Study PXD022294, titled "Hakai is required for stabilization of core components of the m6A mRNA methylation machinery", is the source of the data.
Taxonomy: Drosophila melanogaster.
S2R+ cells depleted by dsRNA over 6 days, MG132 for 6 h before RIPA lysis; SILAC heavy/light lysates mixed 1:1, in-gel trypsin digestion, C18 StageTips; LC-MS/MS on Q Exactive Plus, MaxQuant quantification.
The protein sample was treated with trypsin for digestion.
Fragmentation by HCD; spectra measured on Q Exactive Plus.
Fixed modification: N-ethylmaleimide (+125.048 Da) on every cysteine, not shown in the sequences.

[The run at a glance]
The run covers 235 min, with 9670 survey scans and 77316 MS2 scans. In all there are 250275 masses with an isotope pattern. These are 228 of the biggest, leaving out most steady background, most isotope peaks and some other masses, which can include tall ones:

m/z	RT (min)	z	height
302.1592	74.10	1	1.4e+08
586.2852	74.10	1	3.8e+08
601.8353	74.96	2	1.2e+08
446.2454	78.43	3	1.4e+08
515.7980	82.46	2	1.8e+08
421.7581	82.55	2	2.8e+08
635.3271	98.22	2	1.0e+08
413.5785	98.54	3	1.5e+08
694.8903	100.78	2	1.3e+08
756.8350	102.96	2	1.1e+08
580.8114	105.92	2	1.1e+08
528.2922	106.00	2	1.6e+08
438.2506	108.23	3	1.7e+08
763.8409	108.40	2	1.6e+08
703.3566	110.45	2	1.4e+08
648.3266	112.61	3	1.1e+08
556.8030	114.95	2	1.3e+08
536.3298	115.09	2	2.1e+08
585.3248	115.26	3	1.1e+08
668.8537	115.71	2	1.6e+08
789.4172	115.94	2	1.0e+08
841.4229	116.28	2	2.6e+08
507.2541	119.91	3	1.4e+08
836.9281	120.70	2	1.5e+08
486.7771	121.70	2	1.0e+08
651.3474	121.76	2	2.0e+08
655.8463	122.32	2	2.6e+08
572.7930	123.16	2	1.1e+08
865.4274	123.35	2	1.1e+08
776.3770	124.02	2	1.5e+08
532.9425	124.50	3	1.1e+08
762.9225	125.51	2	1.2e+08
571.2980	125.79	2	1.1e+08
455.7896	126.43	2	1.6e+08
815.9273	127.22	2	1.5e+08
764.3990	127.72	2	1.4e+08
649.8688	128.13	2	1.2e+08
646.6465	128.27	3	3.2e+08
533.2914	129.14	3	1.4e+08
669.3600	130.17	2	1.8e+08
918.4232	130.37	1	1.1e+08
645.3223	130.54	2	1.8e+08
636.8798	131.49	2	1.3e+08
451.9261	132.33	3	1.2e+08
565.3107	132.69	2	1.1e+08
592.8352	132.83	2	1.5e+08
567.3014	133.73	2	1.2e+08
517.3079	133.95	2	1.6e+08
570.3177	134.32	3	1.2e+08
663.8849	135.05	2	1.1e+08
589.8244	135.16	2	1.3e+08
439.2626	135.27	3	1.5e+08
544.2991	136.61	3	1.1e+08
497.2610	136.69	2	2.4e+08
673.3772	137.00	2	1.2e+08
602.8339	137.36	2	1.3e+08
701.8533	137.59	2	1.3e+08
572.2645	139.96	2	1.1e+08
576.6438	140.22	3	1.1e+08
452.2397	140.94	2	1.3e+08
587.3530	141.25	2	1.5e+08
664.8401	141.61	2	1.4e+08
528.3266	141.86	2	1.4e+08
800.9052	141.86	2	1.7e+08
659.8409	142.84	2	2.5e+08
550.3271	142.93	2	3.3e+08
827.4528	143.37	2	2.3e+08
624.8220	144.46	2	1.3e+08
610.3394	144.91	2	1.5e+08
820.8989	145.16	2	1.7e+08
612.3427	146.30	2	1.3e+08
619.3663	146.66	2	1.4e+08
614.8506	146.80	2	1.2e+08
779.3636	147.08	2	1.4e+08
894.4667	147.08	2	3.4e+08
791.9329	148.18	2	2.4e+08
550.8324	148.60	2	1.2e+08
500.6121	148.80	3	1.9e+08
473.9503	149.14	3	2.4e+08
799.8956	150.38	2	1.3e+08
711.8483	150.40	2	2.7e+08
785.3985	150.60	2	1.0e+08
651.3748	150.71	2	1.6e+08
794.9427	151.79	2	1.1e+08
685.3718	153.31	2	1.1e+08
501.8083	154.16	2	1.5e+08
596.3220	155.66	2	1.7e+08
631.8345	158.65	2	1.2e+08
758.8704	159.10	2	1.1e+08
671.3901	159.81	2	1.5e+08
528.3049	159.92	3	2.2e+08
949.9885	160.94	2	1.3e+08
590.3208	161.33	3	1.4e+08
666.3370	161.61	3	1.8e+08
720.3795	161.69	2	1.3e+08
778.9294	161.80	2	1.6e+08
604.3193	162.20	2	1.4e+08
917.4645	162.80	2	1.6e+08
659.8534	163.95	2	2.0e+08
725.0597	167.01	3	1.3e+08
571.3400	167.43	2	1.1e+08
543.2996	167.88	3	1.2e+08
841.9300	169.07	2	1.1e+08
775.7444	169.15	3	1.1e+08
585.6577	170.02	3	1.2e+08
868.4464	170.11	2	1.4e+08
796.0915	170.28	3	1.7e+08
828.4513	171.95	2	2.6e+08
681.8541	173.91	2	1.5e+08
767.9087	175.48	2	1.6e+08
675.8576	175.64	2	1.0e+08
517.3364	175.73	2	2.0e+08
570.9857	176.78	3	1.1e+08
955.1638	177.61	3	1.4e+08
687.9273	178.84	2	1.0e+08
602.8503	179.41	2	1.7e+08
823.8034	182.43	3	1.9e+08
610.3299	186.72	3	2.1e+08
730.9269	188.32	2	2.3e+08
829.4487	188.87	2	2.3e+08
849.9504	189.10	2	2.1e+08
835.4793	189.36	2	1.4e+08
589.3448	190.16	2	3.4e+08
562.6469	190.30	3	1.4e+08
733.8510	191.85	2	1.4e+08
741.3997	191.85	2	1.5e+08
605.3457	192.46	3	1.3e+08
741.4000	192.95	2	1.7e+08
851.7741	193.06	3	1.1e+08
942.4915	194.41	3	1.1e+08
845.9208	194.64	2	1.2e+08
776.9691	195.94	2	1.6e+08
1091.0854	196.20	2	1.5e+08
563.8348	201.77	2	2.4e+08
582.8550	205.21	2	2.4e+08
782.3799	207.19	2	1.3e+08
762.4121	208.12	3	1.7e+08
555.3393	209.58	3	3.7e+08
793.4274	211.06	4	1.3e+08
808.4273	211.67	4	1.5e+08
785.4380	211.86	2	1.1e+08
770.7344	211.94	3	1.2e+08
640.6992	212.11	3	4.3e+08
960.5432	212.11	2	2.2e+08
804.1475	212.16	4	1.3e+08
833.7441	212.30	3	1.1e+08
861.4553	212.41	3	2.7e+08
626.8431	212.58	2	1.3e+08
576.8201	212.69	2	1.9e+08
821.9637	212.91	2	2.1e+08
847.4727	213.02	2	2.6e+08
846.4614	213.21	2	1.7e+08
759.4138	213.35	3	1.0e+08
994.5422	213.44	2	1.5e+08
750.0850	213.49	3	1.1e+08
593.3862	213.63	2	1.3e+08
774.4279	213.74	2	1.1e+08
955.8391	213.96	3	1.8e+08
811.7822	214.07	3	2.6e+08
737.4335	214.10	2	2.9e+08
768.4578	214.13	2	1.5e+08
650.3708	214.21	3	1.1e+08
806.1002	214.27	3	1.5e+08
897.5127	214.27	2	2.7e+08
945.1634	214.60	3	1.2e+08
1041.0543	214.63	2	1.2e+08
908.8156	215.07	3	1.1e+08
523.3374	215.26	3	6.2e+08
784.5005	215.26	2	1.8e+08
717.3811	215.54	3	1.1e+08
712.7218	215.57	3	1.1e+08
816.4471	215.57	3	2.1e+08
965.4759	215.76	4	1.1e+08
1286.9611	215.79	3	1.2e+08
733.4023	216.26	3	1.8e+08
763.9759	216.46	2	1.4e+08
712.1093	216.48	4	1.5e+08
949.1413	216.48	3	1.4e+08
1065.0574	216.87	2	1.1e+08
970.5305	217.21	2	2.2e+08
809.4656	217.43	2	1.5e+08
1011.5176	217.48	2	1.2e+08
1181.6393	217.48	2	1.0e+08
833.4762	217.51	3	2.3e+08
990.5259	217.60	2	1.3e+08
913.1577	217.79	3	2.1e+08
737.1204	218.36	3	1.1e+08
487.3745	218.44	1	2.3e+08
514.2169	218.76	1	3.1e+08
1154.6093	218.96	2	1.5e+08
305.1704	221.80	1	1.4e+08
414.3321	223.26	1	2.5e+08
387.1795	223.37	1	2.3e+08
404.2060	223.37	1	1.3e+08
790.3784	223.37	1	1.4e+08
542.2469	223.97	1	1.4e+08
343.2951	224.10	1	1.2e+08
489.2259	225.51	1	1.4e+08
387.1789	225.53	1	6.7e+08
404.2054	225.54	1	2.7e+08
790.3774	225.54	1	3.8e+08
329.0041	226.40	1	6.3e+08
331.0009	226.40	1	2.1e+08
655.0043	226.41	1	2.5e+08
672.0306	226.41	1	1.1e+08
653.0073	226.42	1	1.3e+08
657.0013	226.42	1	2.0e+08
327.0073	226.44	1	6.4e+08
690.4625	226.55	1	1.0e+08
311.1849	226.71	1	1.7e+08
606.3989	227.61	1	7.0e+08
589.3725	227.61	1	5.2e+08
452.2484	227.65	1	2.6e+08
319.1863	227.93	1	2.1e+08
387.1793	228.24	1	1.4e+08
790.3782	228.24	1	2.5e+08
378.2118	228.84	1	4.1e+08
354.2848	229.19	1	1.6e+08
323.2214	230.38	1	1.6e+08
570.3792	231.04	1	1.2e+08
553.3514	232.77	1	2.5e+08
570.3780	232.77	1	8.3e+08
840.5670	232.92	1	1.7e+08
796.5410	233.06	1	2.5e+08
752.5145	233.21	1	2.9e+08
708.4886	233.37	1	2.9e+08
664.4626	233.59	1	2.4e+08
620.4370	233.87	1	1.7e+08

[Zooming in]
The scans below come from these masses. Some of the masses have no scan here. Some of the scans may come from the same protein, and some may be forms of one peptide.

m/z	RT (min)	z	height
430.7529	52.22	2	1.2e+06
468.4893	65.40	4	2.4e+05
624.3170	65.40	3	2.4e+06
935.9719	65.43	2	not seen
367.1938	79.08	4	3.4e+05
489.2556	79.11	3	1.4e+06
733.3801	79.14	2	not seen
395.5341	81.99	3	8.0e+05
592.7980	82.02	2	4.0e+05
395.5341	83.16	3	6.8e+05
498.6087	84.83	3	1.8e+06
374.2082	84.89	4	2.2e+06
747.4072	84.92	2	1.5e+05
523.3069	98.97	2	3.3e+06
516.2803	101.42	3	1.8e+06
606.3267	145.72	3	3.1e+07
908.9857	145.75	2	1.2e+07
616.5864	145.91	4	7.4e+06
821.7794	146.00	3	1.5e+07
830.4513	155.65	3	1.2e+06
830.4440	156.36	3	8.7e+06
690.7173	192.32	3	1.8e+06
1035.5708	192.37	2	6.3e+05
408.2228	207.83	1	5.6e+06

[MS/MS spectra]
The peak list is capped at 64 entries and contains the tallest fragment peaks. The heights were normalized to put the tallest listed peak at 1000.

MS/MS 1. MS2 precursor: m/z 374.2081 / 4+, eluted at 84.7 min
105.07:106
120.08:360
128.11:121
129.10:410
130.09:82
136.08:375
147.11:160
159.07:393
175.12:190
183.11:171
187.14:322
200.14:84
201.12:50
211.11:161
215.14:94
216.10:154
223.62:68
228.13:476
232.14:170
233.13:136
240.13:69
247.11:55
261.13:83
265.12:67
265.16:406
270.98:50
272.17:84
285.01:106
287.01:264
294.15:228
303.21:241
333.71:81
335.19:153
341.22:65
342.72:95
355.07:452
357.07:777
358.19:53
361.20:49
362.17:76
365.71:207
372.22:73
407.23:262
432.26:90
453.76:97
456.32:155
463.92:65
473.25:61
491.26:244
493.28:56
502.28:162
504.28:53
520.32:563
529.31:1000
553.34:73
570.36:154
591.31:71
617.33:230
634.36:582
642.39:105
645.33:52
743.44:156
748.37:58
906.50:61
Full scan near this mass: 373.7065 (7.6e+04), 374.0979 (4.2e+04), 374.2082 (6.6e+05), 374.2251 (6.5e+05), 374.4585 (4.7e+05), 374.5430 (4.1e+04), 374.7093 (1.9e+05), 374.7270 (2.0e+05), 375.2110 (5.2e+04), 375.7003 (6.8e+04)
Peaks accounted for:
120.08 imm(F)
136.08 imm(Y)
175.12 y1
216.10 b2
265.16 y4(2+)
303.21 y2
335.19 y8(3+)
362.17 internal-PYT
372.22 y6(2+)
432.26 y3
453.76 y7(2+)
473.25 b4-H2O
491.26 b4
493.28 y8-H2O(2+)
502.28 y8(2+)
529.31 y4
642.39 y5
743.44 y6
906.50 y7
Leading candidate: SQKFPYTIPEKR (confidence 99%)
Source protein: Leucine-rich PPR motif-containing protein, mitochondrial (bsf, Q9VJ86)

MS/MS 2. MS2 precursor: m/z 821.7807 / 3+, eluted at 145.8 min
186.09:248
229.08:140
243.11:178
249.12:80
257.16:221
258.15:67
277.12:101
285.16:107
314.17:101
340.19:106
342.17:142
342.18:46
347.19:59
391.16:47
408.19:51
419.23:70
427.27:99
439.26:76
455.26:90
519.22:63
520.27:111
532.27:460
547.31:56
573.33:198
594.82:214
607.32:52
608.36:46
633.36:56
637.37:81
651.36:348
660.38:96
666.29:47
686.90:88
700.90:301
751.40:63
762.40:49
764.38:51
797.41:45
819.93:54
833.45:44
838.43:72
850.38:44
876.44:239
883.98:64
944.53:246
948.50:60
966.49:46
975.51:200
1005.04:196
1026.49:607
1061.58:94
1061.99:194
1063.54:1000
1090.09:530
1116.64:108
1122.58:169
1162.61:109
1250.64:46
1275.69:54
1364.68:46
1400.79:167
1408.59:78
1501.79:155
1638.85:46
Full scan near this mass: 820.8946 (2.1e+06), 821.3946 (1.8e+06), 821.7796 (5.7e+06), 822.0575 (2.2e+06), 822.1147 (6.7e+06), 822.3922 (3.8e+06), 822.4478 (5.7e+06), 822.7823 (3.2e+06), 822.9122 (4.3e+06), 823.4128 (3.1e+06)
Peaks accounted for:
186.09 b3
257.16 a4
258.15 y2-H2O
285.16 b4
314.17 internal-LAE
340.19 internal-PEL
342.18 b5
347.19 y3
427.27 a6
439.26 internal-PELV
455.26 b6
532.27 y9(2+)
547.31 y5
594.82 b12(2+)
651.36 b13(2+)
700.90 b14(2+)
751.40 y13(2+)
819.93 y14(2+)
838.43 y7
883.98 y15(2+)
944.53 b10-H2O
948.50 y16(2+)
966.49 y8
1005.04 y17(2+)
1061.58 y18(2+)
1063.54 y9
1090.09 y19(2+)
1162.61 y10
1275.69 y11
1400.79 b14
1501.79 y13
1638.85 y14
Leading candidate: GGAVGILEKHPELVPQYQSLAEK (confidence 99%)
Source protein: Leucine-rich PPR motif-containing protein, mitochondrial (bsf, Q9VJ86)
Likely co-fragmented peptide: FENQFVNEITSGQK/2 at m/z 820.90, with b2 277.12, b3 391.16, y4 419.23, b4 519.22, y5 520.27, y6 633.36, b5 666.29, y7 762.40, y8 876.44, y9 975.51, y10 1122.58, y11 1250.64, y12 1364.68

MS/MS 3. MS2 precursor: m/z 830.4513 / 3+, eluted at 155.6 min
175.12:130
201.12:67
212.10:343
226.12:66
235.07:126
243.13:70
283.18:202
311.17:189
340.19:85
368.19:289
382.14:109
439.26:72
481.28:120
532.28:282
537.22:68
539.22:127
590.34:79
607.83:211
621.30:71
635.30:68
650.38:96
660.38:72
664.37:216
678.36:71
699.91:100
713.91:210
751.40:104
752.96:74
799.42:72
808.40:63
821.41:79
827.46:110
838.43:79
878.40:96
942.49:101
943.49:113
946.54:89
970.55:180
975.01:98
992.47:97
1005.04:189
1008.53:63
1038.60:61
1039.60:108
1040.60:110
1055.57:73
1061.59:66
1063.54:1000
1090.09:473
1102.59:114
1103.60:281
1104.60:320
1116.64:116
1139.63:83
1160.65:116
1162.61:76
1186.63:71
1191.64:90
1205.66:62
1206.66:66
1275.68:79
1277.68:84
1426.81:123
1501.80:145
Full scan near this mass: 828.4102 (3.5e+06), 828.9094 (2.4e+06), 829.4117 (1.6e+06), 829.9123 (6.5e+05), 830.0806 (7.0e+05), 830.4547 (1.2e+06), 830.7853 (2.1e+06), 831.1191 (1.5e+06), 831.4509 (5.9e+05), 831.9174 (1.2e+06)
Peaks accounted for:
201.12 internal-SL
212.10 b3
226.12 internal-PQ
243.13 internal-LE
283.18 a4
311.17 b4
340.19 internal-PEL
368.19 b5
439.26 internal-PELV
481.28 b6
532.28 y9(2+)
607.83 b12(2+)
664.37 b13(2+)
713.91 b14(2+)
751.40 y13(2+)
821.41 y7-NH3
838.43 y7
970.55 b10-H2O
1005.04 y17(2+)
1061.59 y18(2+)
1063.54 y9
1090.09 y19(2+)
1139.63 y20(2+)
1162.61 y10
1426.81 b14
1501.80 y13
Leading candidate: (+26.02)-GGAVGILEKHPELVPQYQSLAEK (confidence 35%) / something unlisted (confidence 65%)
Source protein: Leucine-rich PPR motif-containing protein, mitochondrial (bsf, Q9VJ86), if the peptide is right

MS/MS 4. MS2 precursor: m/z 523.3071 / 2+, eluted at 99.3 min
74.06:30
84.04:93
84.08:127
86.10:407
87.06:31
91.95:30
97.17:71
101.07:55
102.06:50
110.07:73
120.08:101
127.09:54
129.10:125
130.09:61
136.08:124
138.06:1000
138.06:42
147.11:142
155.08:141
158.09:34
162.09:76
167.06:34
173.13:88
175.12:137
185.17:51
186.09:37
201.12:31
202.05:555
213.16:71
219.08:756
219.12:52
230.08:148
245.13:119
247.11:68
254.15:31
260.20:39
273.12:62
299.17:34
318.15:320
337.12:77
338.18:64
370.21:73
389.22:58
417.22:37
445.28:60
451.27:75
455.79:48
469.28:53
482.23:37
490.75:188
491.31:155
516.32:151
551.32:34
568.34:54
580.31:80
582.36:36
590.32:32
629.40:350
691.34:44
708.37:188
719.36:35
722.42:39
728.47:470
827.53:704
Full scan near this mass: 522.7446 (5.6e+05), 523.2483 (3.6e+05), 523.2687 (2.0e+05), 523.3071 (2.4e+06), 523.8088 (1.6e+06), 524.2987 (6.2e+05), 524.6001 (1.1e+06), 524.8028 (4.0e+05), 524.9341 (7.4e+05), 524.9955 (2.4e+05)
Peaks accounted for:
84.08 imm(K-NH3)
86.10 imm(L/I)
87.06 imm(N)
129.10 y1-H2O
130.09 y1-NH3
147.11 y1
155.08 b2-CH4SO
158.09 internal-AN-CO
185.17 internal-VL-CO
186.09 internal-AN
213.16 internal-VL
219.08 b2
219.12 internal-M(+15.99)V-CO
247.11 internal-M(+15.99)V
254.15 b3-CH4SO
260.20 y2
299.17 internal-LAN
318.15 b3
370.21 internal-LANA
389.22 a4
417.22 b4
445.28 y4
491.31 p-CH4SO(2+)
516.32 y5
629.40 y6
722.42 b8-CH4SO
728.47 y7
827.53 y8
Leading candidate: AM(+15.99)VVLANAIK (confidence 99%)
Source protein: Leucine-rich PPR motif-containing protein, mitochondrial (bsf, Q9VJ86)

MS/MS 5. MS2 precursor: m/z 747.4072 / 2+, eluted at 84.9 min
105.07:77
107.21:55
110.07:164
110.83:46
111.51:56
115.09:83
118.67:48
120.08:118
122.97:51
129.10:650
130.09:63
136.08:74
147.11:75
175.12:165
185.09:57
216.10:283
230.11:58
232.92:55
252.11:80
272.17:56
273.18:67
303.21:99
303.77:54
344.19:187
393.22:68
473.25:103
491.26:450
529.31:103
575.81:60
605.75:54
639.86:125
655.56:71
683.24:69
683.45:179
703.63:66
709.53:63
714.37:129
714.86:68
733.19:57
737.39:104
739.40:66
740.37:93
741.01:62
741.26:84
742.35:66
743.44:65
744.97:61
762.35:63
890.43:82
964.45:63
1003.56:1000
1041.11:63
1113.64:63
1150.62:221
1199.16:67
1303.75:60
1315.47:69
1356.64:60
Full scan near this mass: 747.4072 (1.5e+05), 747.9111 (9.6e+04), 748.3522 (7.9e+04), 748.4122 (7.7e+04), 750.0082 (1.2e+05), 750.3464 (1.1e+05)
The same neutral mass as scan 1, in a different charge state and at about the same time. Shared peaks include that scan's b2, b4, y1, y2, y4 and y6.
Peaks accounted for:
120.08 imm(F)
136.08 imm(Y)
175.12 y1
216.10 b2
303.21 y2
344.19 b3
473.25 b4-H2O
491.26 b4
529.31 y4
575.81 y9(2+)
639.86 y10(2+)
743.44 y6
1003.56 y8
1150.62 y9
Leading candidate: SQKFPYTIPEKR (confidence 99%)
Source protein: Leucine-rich PPR motif-containing protein, mitochondrial (bsf, Q9VJ86)

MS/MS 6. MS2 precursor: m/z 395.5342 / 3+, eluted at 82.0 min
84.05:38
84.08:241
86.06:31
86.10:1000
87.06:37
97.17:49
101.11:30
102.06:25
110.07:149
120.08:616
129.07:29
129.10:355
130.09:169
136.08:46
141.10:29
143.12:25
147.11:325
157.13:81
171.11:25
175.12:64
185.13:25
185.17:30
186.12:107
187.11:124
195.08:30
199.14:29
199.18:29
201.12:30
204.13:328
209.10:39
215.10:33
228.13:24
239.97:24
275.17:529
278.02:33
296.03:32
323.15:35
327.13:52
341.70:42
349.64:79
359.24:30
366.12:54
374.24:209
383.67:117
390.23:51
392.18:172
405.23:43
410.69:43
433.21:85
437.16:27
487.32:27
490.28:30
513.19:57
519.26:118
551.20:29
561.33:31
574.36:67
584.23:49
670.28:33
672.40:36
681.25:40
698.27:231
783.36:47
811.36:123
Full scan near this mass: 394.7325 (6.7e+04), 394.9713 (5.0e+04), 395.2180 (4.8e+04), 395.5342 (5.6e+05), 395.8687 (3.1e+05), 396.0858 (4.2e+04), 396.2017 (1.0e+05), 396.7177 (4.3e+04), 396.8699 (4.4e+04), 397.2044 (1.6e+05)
Peaks accounted for:
84.08 imm(K-NH3)
86.10 imm(L/I)
87.06 imm(N)
101.11 imm(K)
110.07 imm(H)
120.08 imm(F)
129.07 internal-AG
129.10 y1-H2O
130.09 y1-NH3
143.12 internal-VA-CO
147.11 y1
171.11 internal-VA
186.12 y2-H2O
187.11 y2-NH3
204.13 y2
209.10 internal-HA
228.13 internal-NI
275.17 y3
323.15 internal-HAN
349.64 b5(2+)
366.12 internal-CH
374.24 y4
405.23 y8(2+)
437.16 internal-CHA
487.32 y5
513.19 b3
519.26 y9(2+)
551.20 internal-CHAN
584.23 b4
670.28 a5
672.40 y7
681.25 b5-NH3
698.27 b5
783.36 a6
811.36 b6
Leading candidate: FCHANIVAGK (confidence 99%)
Source protein: Leucine-rich PPR motif-containing protein, mitochondrial (bsf, Q9VJ86)

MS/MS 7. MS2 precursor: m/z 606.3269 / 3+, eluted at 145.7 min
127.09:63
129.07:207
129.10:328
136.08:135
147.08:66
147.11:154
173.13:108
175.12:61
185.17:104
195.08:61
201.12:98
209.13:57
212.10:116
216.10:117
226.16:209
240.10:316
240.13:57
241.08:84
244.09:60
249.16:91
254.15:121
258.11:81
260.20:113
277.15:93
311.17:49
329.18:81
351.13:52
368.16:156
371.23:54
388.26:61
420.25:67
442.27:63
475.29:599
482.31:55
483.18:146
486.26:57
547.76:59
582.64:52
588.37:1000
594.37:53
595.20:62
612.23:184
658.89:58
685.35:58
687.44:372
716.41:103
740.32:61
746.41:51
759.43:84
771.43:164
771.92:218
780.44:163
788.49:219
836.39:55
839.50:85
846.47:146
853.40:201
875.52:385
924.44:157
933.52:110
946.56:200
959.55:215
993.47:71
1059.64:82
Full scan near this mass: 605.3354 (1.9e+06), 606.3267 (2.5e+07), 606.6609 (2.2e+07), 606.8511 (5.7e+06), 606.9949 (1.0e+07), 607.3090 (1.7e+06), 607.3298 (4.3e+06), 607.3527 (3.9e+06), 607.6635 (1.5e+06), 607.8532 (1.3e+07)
Peaks accounted for:
129.10 y1-H2O
147.11 y1
173.13 internal-TV-CO
201.12 internal-TV
216.10 internal-SQ
240.10 b2-H2O
241.08 b2-NH3
244.09 internal-QD
258.11 b2
260.20 y2
311.17 internal-ISQ-H2O
329.18 internal-ISQ
368.16 b3-H2O
371.23 y3-NH3
388.26 y3
442.27 internal-EKLA
475.29 y4
483.18 b4-H2O
486.26 internal-DEKL
588.37 y5
594.37 y11(2+)
612.23 b5-H2O
658.89 y12(2+)
687.44 y6
716.41 y13(2+)
740.32 b6-H2O
771.43 y14-H2O(2+)
771.92 y14-NH3(2+)
780.44 y14(2+)
788.49 y7
853.40 b7-H2O
875.52 y8
924.44 b8-H2O
946.56 y9
1059.64 y10
Leading candidate: EQQDEKLASTVISQLK (confidence 99%)
Source protein: Leucine-rich PPR motif-containing protein, mitochondrial (bsf, Q9VJ86)

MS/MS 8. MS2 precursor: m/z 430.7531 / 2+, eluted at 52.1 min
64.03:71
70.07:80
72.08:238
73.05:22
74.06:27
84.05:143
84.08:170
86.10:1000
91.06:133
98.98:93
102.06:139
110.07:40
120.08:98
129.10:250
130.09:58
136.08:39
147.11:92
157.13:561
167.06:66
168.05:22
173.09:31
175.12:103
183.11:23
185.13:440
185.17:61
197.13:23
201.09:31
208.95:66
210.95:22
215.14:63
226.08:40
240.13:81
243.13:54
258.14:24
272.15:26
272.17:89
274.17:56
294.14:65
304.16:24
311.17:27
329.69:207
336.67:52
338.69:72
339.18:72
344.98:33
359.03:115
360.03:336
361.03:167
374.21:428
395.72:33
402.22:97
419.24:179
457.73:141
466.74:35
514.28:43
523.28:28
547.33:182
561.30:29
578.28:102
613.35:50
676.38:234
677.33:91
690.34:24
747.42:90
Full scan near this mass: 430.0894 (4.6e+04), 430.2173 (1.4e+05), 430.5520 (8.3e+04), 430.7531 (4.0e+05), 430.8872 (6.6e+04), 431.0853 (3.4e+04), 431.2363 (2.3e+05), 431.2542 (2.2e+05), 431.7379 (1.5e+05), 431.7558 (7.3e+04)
Peaks accounted for:
70.07 imm(P)
84.05 imm(E-H2O)
84.08 imm(K-NH3)
86.10 imm(L/I)
102.06 imm(E)
120.08 imm(F)
157.13 a2
173.09 internal-AE-CO
175.12 y1
185.13 b2
201.09 internal-AE
240.13 internal-EK-H2O
258.14 internal-EK
272.17 y2
274.17 y4(2+)
329.69 y5-H2O(2+)
338.69 y5(2+)
374.21 y6(2+)
402.22 y3-NH3
419.24 y3
547.33 y4
676.38 y5
747.42 y6
Leading candidate: LAEKFPR (confidence 99%)
Source protein: Leucine-rich PPR motif-containing protein, mitochondrial (bsf, Q9VJ86)

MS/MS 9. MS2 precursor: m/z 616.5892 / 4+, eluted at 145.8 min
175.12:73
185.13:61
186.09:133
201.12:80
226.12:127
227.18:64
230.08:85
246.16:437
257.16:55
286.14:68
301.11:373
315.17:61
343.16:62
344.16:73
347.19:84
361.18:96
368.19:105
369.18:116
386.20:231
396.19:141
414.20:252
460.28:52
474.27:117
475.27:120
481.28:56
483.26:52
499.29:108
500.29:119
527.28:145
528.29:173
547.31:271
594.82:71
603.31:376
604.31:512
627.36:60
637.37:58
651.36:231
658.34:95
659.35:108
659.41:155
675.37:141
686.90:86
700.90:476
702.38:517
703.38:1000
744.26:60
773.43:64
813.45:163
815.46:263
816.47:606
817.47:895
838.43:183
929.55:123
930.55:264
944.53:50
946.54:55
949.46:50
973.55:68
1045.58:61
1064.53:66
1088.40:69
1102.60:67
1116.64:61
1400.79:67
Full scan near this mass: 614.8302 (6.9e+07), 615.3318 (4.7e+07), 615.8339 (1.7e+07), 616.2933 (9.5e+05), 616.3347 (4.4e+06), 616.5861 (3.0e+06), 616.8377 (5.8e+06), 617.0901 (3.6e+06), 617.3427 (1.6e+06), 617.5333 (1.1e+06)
The same neutral mass as scan 2, in a different charge state and at about the same time. Recurring here: scan 2's b3, b12(2+), b13(2+), b14, b14(2+), y3, y5 and y7.
Peaks accounted for:
186.09 b3
347.19 y3
460.28 y4
547.31 y5
594.82 b12(2+)
651.36 b13(2+)
658.34 y6-NH3
675.37 y6
700.90 b14(2+)
813.45 b16(2+)
838.43 y7
944.53 b10-H2O
949.46 y8-NH3
1400.79 b14
Leading candidate: GGAVGILEKHPELVPQYQSLAEK (confidence 90%)
Source protein: Leucine-rich PPR motif-containing protein, mitochondrial (bsf, Q9VJ86)

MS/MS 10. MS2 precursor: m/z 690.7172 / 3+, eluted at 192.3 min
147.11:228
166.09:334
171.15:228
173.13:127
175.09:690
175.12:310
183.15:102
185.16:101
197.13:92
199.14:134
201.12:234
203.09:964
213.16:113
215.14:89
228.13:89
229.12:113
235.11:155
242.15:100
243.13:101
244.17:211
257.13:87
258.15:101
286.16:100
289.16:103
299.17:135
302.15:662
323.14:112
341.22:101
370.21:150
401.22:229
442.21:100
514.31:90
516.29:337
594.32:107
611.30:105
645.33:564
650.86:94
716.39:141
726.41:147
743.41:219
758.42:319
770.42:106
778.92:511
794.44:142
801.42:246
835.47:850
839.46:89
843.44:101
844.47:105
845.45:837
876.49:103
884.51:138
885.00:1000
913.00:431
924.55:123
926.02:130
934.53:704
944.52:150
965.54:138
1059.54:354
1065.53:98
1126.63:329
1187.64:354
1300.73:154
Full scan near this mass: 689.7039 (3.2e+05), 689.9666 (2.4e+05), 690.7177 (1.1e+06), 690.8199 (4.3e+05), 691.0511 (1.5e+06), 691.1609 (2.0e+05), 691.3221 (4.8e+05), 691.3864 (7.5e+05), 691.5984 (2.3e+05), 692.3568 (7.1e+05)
Peaks accounted for:
171.15 internal-VV-CO
173.13 internal-SL-CO
175.09 a2
175.12 y1
185.16 internal-VL-CO
199.14 internal-VV
201.12 internal-SL
203.09 b2
213.16 internal-VL
215.14 internal-LE-CO
228.13 internal-NI
243.13 internal-LE
289.16 y2
299.17 internal-LAN
302.15 b3
370.21 internal-LANA
401.22 b4
514.31 b5
516.29 y4
594.32 y10(2+)
645.33 y5
650.86 y11(2+)
743.41 y13(2+)
758.42 y6
770.42 b8
778.92 y14(2+)
835.47 y15(2+)
845.45 y7
876.49 y16-NH3(2+)
885.00 y16(2+)
926.02 y17-NH3(2+)
934.53 y17(2+)
944.52 y8
1059.54 y9
1126.63 b11
1187.64 y10
1300.73 y11
Leading candidate: AMVVLANAIKDVSLENINR (confidence 99%)
Source protein: Leucine-rich PPR motif-containing protein, mitochondrial (bsf, Q9VJ86)

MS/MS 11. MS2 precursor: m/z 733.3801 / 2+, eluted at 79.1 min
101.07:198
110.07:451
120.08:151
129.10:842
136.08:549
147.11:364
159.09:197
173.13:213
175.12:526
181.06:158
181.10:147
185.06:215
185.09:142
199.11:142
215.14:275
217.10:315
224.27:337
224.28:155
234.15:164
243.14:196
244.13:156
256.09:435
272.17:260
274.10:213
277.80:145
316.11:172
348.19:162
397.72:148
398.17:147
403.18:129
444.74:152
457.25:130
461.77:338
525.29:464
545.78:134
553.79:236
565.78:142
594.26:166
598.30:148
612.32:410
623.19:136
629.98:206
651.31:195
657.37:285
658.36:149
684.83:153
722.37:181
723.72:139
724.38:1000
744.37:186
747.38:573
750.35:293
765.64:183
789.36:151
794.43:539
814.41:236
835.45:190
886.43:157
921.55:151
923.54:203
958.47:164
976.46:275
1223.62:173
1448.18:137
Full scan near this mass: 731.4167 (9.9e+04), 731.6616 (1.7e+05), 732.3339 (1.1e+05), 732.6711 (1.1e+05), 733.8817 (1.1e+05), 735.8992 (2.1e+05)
Peaks accounted for:
110.07 imm(H)
159.09 imm(W)
175.12 y1
215.14 a2
243.14 b2
272.17 y2
397.72 y7(2+)
457.25 y4
461.77 y8(2+)
612.32 y10(2+)
657.37 y6
724.38 p-H2O(2+)
794.43 y7
1223.62 y10
Leading candidate: EIWDKHLSNAPR (confidence 99%)
Source protein: Leucine-rich PPR motif-containing protein, mitochondrial (bsf, Q9VJ86)

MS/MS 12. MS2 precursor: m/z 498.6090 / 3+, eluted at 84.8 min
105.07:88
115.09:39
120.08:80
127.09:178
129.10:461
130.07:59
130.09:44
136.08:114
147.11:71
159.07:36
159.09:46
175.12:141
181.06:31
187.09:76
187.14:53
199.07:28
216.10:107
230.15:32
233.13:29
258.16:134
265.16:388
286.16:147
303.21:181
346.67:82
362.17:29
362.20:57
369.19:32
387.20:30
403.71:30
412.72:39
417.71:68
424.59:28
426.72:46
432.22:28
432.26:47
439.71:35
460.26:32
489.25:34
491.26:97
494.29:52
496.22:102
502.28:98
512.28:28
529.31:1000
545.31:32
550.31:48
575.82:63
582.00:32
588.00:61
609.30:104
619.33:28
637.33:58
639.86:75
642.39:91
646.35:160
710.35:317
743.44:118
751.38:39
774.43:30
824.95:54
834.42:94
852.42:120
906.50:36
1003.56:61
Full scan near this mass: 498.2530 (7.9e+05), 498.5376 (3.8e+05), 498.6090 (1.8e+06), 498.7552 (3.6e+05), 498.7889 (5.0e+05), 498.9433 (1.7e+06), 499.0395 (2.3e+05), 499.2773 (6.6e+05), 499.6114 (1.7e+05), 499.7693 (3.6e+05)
The same neutral mass as scan 1, at another charge and at about the same time. Shared peaks include that scan's y2, y3, y4, y4(2+), y5, y6, y7 and y8(2+).
Peaks accounted for:
120.08 imm(F)
136.08 imm(Y)
175.12 y1
199.07 b2-NH3
216.10 b2
265.16 y4(2+)
303.21 y2
362.17 internal-PYT
417.71 b7-H2O(2+)
426.72 b7(2+)
432.26 y3
491.26 b4
502.28 y8(2+)
512.28 y4-NH3
529.31 y4
575.82 y9(2+)
639.86 y10(2+)
642.39 y5
743.44 y6
751.38 b6
834.42 b7-H2O
852.42 b7
906.50 y7
1003.56 y8
Leading candidate: SQKFPYTIPEKR (confidence 99%)
Source protein: Leucine-rich PPR motif-containing protein, mitochondrial (bsf, Q9VJ86)
Likely co-fragmented peptide: VWTISSM(+15.99)R/2 at m/z 498.25, with b2 286.16, b3 387.20, y4 496.22, y5 609.30, y6 710.35

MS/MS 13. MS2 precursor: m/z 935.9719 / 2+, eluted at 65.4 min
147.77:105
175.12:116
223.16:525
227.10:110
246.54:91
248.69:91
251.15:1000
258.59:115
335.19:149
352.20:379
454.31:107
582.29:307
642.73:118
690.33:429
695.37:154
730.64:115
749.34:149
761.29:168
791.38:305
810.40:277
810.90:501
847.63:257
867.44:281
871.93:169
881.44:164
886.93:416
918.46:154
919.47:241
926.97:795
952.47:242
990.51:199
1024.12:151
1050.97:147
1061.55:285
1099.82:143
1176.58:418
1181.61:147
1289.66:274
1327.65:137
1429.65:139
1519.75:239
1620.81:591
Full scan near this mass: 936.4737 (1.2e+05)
Peaks accounted for:
223.16 a2
227.10 internal-PE
251.15 b2
335.19 y3
352.20 b3
582.29 b5
690.33 y6
695.37 b6
791.38 y7
810.40 b7
810.90 y15(2+)
867.44 y16(2+)
881.44 b8
919.47 y8
926.97 p-H2O(2+)
952.47 b9
990.51 y9
1061.55 y10
1176.58 y11
1181.61 b11
1289.66 y12
1519.75 y14
1620.81 y15
Leading candidate: HLTTEIDAAKTPEESTK (confidence 99%)
Source protein: Leucine-rich PPR motif-containing protein, mitochondrial (bsf, Q9VJ86)

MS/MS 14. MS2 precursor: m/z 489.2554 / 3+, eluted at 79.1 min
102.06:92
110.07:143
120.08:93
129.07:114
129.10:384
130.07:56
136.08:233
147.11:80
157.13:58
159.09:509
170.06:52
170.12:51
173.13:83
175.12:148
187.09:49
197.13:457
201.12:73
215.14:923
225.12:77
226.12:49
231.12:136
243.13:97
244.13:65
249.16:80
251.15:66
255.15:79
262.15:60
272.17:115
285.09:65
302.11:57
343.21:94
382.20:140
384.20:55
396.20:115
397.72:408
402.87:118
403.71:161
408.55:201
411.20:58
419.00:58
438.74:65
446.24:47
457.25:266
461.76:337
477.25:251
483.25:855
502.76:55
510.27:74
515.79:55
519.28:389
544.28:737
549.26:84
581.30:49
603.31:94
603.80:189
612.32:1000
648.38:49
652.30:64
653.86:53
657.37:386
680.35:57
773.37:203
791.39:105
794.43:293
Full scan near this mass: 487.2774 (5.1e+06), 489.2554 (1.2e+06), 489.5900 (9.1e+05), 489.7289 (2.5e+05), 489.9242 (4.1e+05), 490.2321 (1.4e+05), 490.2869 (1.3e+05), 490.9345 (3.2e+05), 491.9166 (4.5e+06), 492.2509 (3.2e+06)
Same neutral mass as scan 11, in a different charge state and at about the same time. Recurring here: scan 11's y1, y2, y4, y6, y7, y7(2+), y8(2+) and y10(2+).
Peaks accounted for:
102.06 a1
110.07 imm(H)
159.09 imm(W)
173.13 internal-LS-CO
175.12 y1
201.12 internal-LS
215.14 a2
225.12 b2-H2O
243.13 b2
244.13 internal-DK
251.15 internal-HL
255.15 y2-NH3
272.17 y2
302.11 internal-WD
343.21 y3
396.20 b6-H2O(2+)
397.72 y7(2+)
408.55 y10(3+)
411.20 b3-H2O
446.24 y11(3+)
457.25 y4
461.76 y8(2+)
483.25 p-H2O(3+)
510.27 y9-H2O(2+)
519.28 y9(2+)
544.28 y5
603.31 y10-H2O(2+)
603.80 y10-NH3(2+)
612.32 y10(2+)
657.37 y6
791.39 b6-H2O
794.43 y7
Leading candidate: EIWDKHLSNAPR (confidence 99%)
Source protein: Leucine-rich PPR motif-containing protein, mitochondrial (bsf, Q9VJ86)

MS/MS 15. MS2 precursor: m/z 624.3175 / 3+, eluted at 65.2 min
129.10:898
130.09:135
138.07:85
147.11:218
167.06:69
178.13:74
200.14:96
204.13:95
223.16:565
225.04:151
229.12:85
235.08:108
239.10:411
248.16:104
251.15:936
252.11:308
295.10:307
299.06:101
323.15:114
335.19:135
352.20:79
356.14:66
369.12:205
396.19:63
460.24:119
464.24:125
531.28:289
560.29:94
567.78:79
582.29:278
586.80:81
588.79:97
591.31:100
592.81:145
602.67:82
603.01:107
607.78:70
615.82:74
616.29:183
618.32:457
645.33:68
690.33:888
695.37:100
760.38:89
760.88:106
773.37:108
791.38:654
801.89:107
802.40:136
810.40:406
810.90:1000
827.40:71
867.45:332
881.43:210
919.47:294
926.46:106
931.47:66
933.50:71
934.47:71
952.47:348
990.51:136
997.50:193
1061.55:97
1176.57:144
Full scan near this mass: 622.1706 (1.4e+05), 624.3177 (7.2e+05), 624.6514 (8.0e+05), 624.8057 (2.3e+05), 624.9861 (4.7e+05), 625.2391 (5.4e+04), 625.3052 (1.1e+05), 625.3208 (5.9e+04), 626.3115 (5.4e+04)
Same neutral mass as scan 13, in a different charge state and at about the same time. The peaks in common include scan 13's y6, y7, y8, y9, y10, y11, y15(2+) and y16(2+).
Peaks accounted for:
129.10 y1-H2O
130.09 y1-NH3
147.11 y1
200.14 internal-AK
223.16 a2
229.12 internal-ID
248.16 y2
251.15 b2
335.19 y3
352.20 b3
356.14 internal-PEE
396.19 y7(2+)
460.24 y8(2+)
464.24 y4
531.28 y10(2+)
582.29 b5
588.79 y11(2+)
591.31 b11(2+)
618.32 p-H2O(3+)
645.33 y12(2+)
690.33 y6
695.37 b6
760.38 y14(2+)
760.88 y14(2+) M+1
773.37 y7-H2O
791.38 y7
801.89 y15-H2O(2+)
802.40 y15-H2O(2+) M+1
810.40 b7
810.90 y15(2+)
867.45 y16(2+)
881.43 b8
919.47 y8
934.47 b9-H2O
952.47 b9
990.51 y9
1061.55 y10
1176.57 y11
Leading candidate: HLTTEIDAAKTPEESTK (confidence 99%)
Source protein: Leucine-rich PPR motif-containing protein, mitochondrial (bsf, Q9VJ86)

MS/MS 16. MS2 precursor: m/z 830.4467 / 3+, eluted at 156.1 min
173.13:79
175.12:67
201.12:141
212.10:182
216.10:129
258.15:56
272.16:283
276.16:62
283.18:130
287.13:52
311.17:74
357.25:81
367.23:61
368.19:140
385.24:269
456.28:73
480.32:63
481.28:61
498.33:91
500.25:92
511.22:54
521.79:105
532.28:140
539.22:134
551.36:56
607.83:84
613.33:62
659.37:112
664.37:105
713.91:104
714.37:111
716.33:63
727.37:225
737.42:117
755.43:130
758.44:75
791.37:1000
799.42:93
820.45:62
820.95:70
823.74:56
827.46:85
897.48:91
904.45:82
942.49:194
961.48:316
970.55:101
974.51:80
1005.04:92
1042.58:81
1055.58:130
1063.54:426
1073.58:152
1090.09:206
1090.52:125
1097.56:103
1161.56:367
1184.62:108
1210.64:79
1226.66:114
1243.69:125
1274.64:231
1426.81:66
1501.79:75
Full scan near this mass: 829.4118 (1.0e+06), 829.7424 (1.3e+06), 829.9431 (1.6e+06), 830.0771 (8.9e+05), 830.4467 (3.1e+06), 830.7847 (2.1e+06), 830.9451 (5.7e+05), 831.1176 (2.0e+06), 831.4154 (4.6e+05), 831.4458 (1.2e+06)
Peaks accounted for:
212.10 b3
258.15 y2-H2O
272.16 internal-SLA
276.16 y2
283.18 a4
311.17 b4
368.19 b5
481.28 b6
532.28 y9(2+)
607.83 b12(2+)
664.37 b13(2+)
713.91 b14(2+)
970.55 b10-H2O
1005.04 y17(2+)
1063.54 y9
1090.09 y19(2+)
1426.81 b14
1501.79 y13
Leading candidate: (+26.02)-GGAVGILEKHPELVPQYQSLAEK (confidence 30%) / something unlisted (confidence 70%)
Source protein: Leucine-rich PPR motif-containing protein, mitochondrial (bsf, Q9VJ86), if the peptide is right

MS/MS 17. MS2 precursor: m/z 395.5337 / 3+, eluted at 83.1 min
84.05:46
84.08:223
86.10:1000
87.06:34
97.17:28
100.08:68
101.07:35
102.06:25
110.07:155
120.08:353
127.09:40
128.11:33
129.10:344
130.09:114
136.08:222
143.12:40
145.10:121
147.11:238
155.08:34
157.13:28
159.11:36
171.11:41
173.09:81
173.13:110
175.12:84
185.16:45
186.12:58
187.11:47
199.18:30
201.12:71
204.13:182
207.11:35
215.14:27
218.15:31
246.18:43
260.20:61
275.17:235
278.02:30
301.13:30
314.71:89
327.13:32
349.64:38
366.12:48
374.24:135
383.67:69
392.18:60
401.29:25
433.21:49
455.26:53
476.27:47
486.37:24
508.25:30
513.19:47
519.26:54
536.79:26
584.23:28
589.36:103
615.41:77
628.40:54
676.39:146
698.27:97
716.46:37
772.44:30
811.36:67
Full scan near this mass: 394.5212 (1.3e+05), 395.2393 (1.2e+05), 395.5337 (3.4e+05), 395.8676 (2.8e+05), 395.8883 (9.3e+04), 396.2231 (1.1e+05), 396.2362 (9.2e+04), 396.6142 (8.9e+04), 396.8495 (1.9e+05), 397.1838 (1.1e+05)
Same precursor as scan 6. The peaks in common include that scan's b5, b5(2+), b6, y1, y2, y3, y4 and y9(2+).
Peaks accounted for:
84.08 imm(K-NH3)
86.10 imm(L/I)
87.06 imm(N)
110.07 imm(H)
120.08 imm(F)
129.10 y1-H2O
130.09 y1-NH3
143.12 internal-VA-CO
147.11 y1
171.11 internal-VA
186.12 y2-H2O
187.11 y2-NH3
204.13 y2
275.17 y3
349.64 b5(2+)
366.12 internal-CH
374.24 y4
513.19 b3
519.26 y9(2+)
584.23 b4
698.27 b5
811.36 b6
Leading candidate: FCHANIVAGK (confidence 99%)
Source protein: Leucine-rich PPR motif-containing protein, mitochondrial (bsf, Q9VJ86)

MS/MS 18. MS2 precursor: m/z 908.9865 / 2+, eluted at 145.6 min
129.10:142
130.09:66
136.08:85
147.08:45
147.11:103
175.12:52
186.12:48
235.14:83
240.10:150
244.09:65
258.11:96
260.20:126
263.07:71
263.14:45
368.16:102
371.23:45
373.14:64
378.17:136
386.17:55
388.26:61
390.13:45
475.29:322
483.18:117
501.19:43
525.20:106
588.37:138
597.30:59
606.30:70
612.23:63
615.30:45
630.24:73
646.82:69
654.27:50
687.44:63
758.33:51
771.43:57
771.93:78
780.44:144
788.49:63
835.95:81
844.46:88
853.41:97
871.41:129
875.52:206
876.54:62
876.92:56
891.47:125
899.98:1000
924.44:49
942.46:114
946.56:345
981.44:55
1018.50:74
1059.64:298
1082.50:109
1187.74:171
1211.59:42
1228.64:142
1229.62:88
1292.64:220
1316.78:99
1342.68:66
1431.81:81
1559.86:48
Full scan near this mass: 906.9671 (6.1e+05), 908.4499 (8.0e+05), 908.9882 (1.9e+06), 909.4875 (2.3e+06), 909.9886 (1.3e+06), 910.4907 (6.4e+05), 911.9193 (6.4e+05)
The same neutral mass as scan 7, in a different charge state and at about the same time. Shared peaks include that scan's y4, y5, y6, y7, y8, y9, y10 and y14(2+).
Peaks accounted for:
129.10 y1-H2O
130.09 y1-NH3
147.11 y1
240.10 b2-H2O
244.09 internal-QD
258.11 b2
260.20 y2
368.16 b3-H2O
371.23 y3-NH3
373.14 internal-QDE
386.17 b3
388.26 y3
475.29 y4
483.18 b4-H2O
501.19 b4
588.37 y5
606.30 b11-H2O(2+)
612.23 b5-H2O
615.30 b11(2+)
630.24 b5
687.44 y6
758.33 b6
771.43 y14-H2O(2+)
771.93 y14-NH3(2+)
780.44 y14(2+)
788.49 y7
835.95 y15-NH3(2+)
844.46 y15(2+)
853.41 b7-H2O
871.41 b7
875.52 y8
899.98 p-H2O(2+)
924.44 b8-H2O
942.46 b8
946.56 y9
1059.64 y10
1187.74 y11
1211.59 b11-H2O
1316.78 y12
1342.68 b12
1431.81 y13
1559.86 y14
Leading candidate: EQQDEKLASTVISQLK (confidence 99%)
Source protein: Leucine-rich PPR motif-containing protein, mitochondrial (bsf, Q9VJ86)

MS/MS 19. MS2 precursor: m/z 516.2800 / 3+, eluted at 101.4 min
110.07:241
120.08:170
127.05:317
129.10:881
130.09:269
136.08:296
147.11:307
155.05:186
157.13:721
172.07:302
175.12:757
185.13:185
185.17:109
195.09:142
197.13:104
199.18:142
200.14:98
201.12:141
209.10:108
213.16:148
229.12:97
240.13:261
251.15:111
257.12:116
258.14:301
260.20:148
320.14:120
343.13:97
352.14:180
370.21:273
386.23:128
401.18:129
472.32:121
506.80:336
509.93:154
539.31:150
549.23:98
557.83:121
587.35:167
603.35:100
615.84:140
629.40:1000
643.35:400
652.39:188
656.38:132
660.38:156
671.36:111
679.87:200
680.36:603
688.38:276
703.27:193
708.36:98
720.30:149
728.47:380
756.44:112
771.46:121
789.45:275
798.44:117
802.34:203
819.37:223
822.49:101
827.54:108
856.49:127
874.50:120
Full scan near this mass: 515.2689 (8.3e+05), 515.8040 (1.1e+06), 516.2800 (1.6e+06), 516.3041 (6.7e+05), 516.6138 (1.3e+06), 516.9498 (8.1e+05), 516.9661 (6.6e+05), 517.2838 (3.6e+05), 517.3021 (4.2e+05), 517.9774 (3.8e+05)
Against scan 4, the neutral mass is about 501.22 Da heavier. Shared peaks include scan 4's y1, y2, y6, y7 and y8. Moved by the same mass: scan 4's b2 to 720.30 (b7 here), b3 to 819.37 (b8 here).
Peaks accounted for:
129.10 y1-H2O
130.09 y1-NH3
147.11 y1
155.05 b2-NH3
172.07 b2
257.12 internal-ANA
260.20 y2
352.14 b7-NH3(2+)
370.21 internal-LANA
401.18 b8-H2O(2+)
587.35 y11(2+)
629.40 y6
656.38 y13-CH4SO(2+)
679.87 y13-NH3(2+)
688.38 y13(2+)
703.27 b7-NH3
720.30 b7
728.47 y7
802.34 b8-NH3
819.37 b8
827.54 y8
Leading candidate: GNSDKAM(+15.99)VVLANAIK (confidence 99%)
Source protein: Leucine-rich PPR motif-containing protein, mitochondrial (bsf, Q9VJ86)

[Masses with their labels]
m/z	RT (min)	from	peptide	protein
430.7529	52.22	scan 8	LAEKFPR	bsf
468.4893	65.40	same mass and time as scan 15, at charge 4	HLTTEIDAAKTPEESTK	bsf
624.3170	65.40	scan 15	HLTTEIDAAKTPEESTK	bsf
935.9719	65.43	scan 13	HLTTEIDAAKTPEESTK	bsf
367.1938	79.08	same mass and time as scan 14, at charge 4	EIWDKHLSNAPR	bsf
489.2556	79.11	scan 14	EIWDKHLSNAPR	bsf
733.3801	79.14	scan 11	EIWDKHLSNAPR	bsf
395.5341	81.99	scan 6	FCHANIVAGK	bsf
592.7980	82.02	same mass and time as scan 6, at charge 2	FCHANIVAGK	bsf
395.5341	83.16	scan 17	FCHANIVAGK	bsf
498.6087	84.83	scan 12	SQKFPYTIPEKR	bsf
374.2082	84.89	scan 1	SQKFPYTIPEKR	bsf
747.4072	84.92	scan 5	SQKFPYTIPEKR	bsf
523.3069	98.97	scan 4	AM(+15.99)VVLANAIK	bsf
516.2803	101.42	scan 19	GNSDKAM(+15.99)VVLANAIK	bsf
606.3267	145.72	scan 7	EQQDEKLASTVISQLK	bsf
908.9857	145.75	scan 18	EQQDEKLASTVISQLK	bsf
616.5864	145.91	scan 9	GGAVGILEKHPELVPQYQSLAEK	bsf
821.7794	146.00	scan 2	GGAVGILEKHPELVPQYQSLAEK	bsf
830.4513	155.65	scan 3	(+26.02)-GGAVGILEKHPELVPQYQSLAEK (only a guess)	bsf, if the peptide is right
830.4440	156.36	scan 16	(+26.02)-GGAVGILEKHPELVPQYQSLAEK (only a guess)	bsf, if the peptide is right
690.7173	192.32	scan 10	AMVVLANAIKDVSLENINR	bsf
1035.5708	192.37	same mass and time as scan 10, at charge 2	AMVVLANAIKDVSLENINR	bsf
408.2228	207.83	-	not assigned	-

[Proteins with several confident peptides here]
- Scans 1, 2, 4, 5, 6, 7, 8, 9, 10, 11, 12, 13, 14, 15, 17, 18 and 19: 10 peptides of Leucine-rich PPR motif-containing protein, mitochondrial (bsf, Q9VJ86). These scans cover residues 1177-1186, 1193-1239, 1267-1278, 1290-1305, 1329-1352 and 1366-1377 of its 1412 residues. Scans 3 and 16 may belong here too.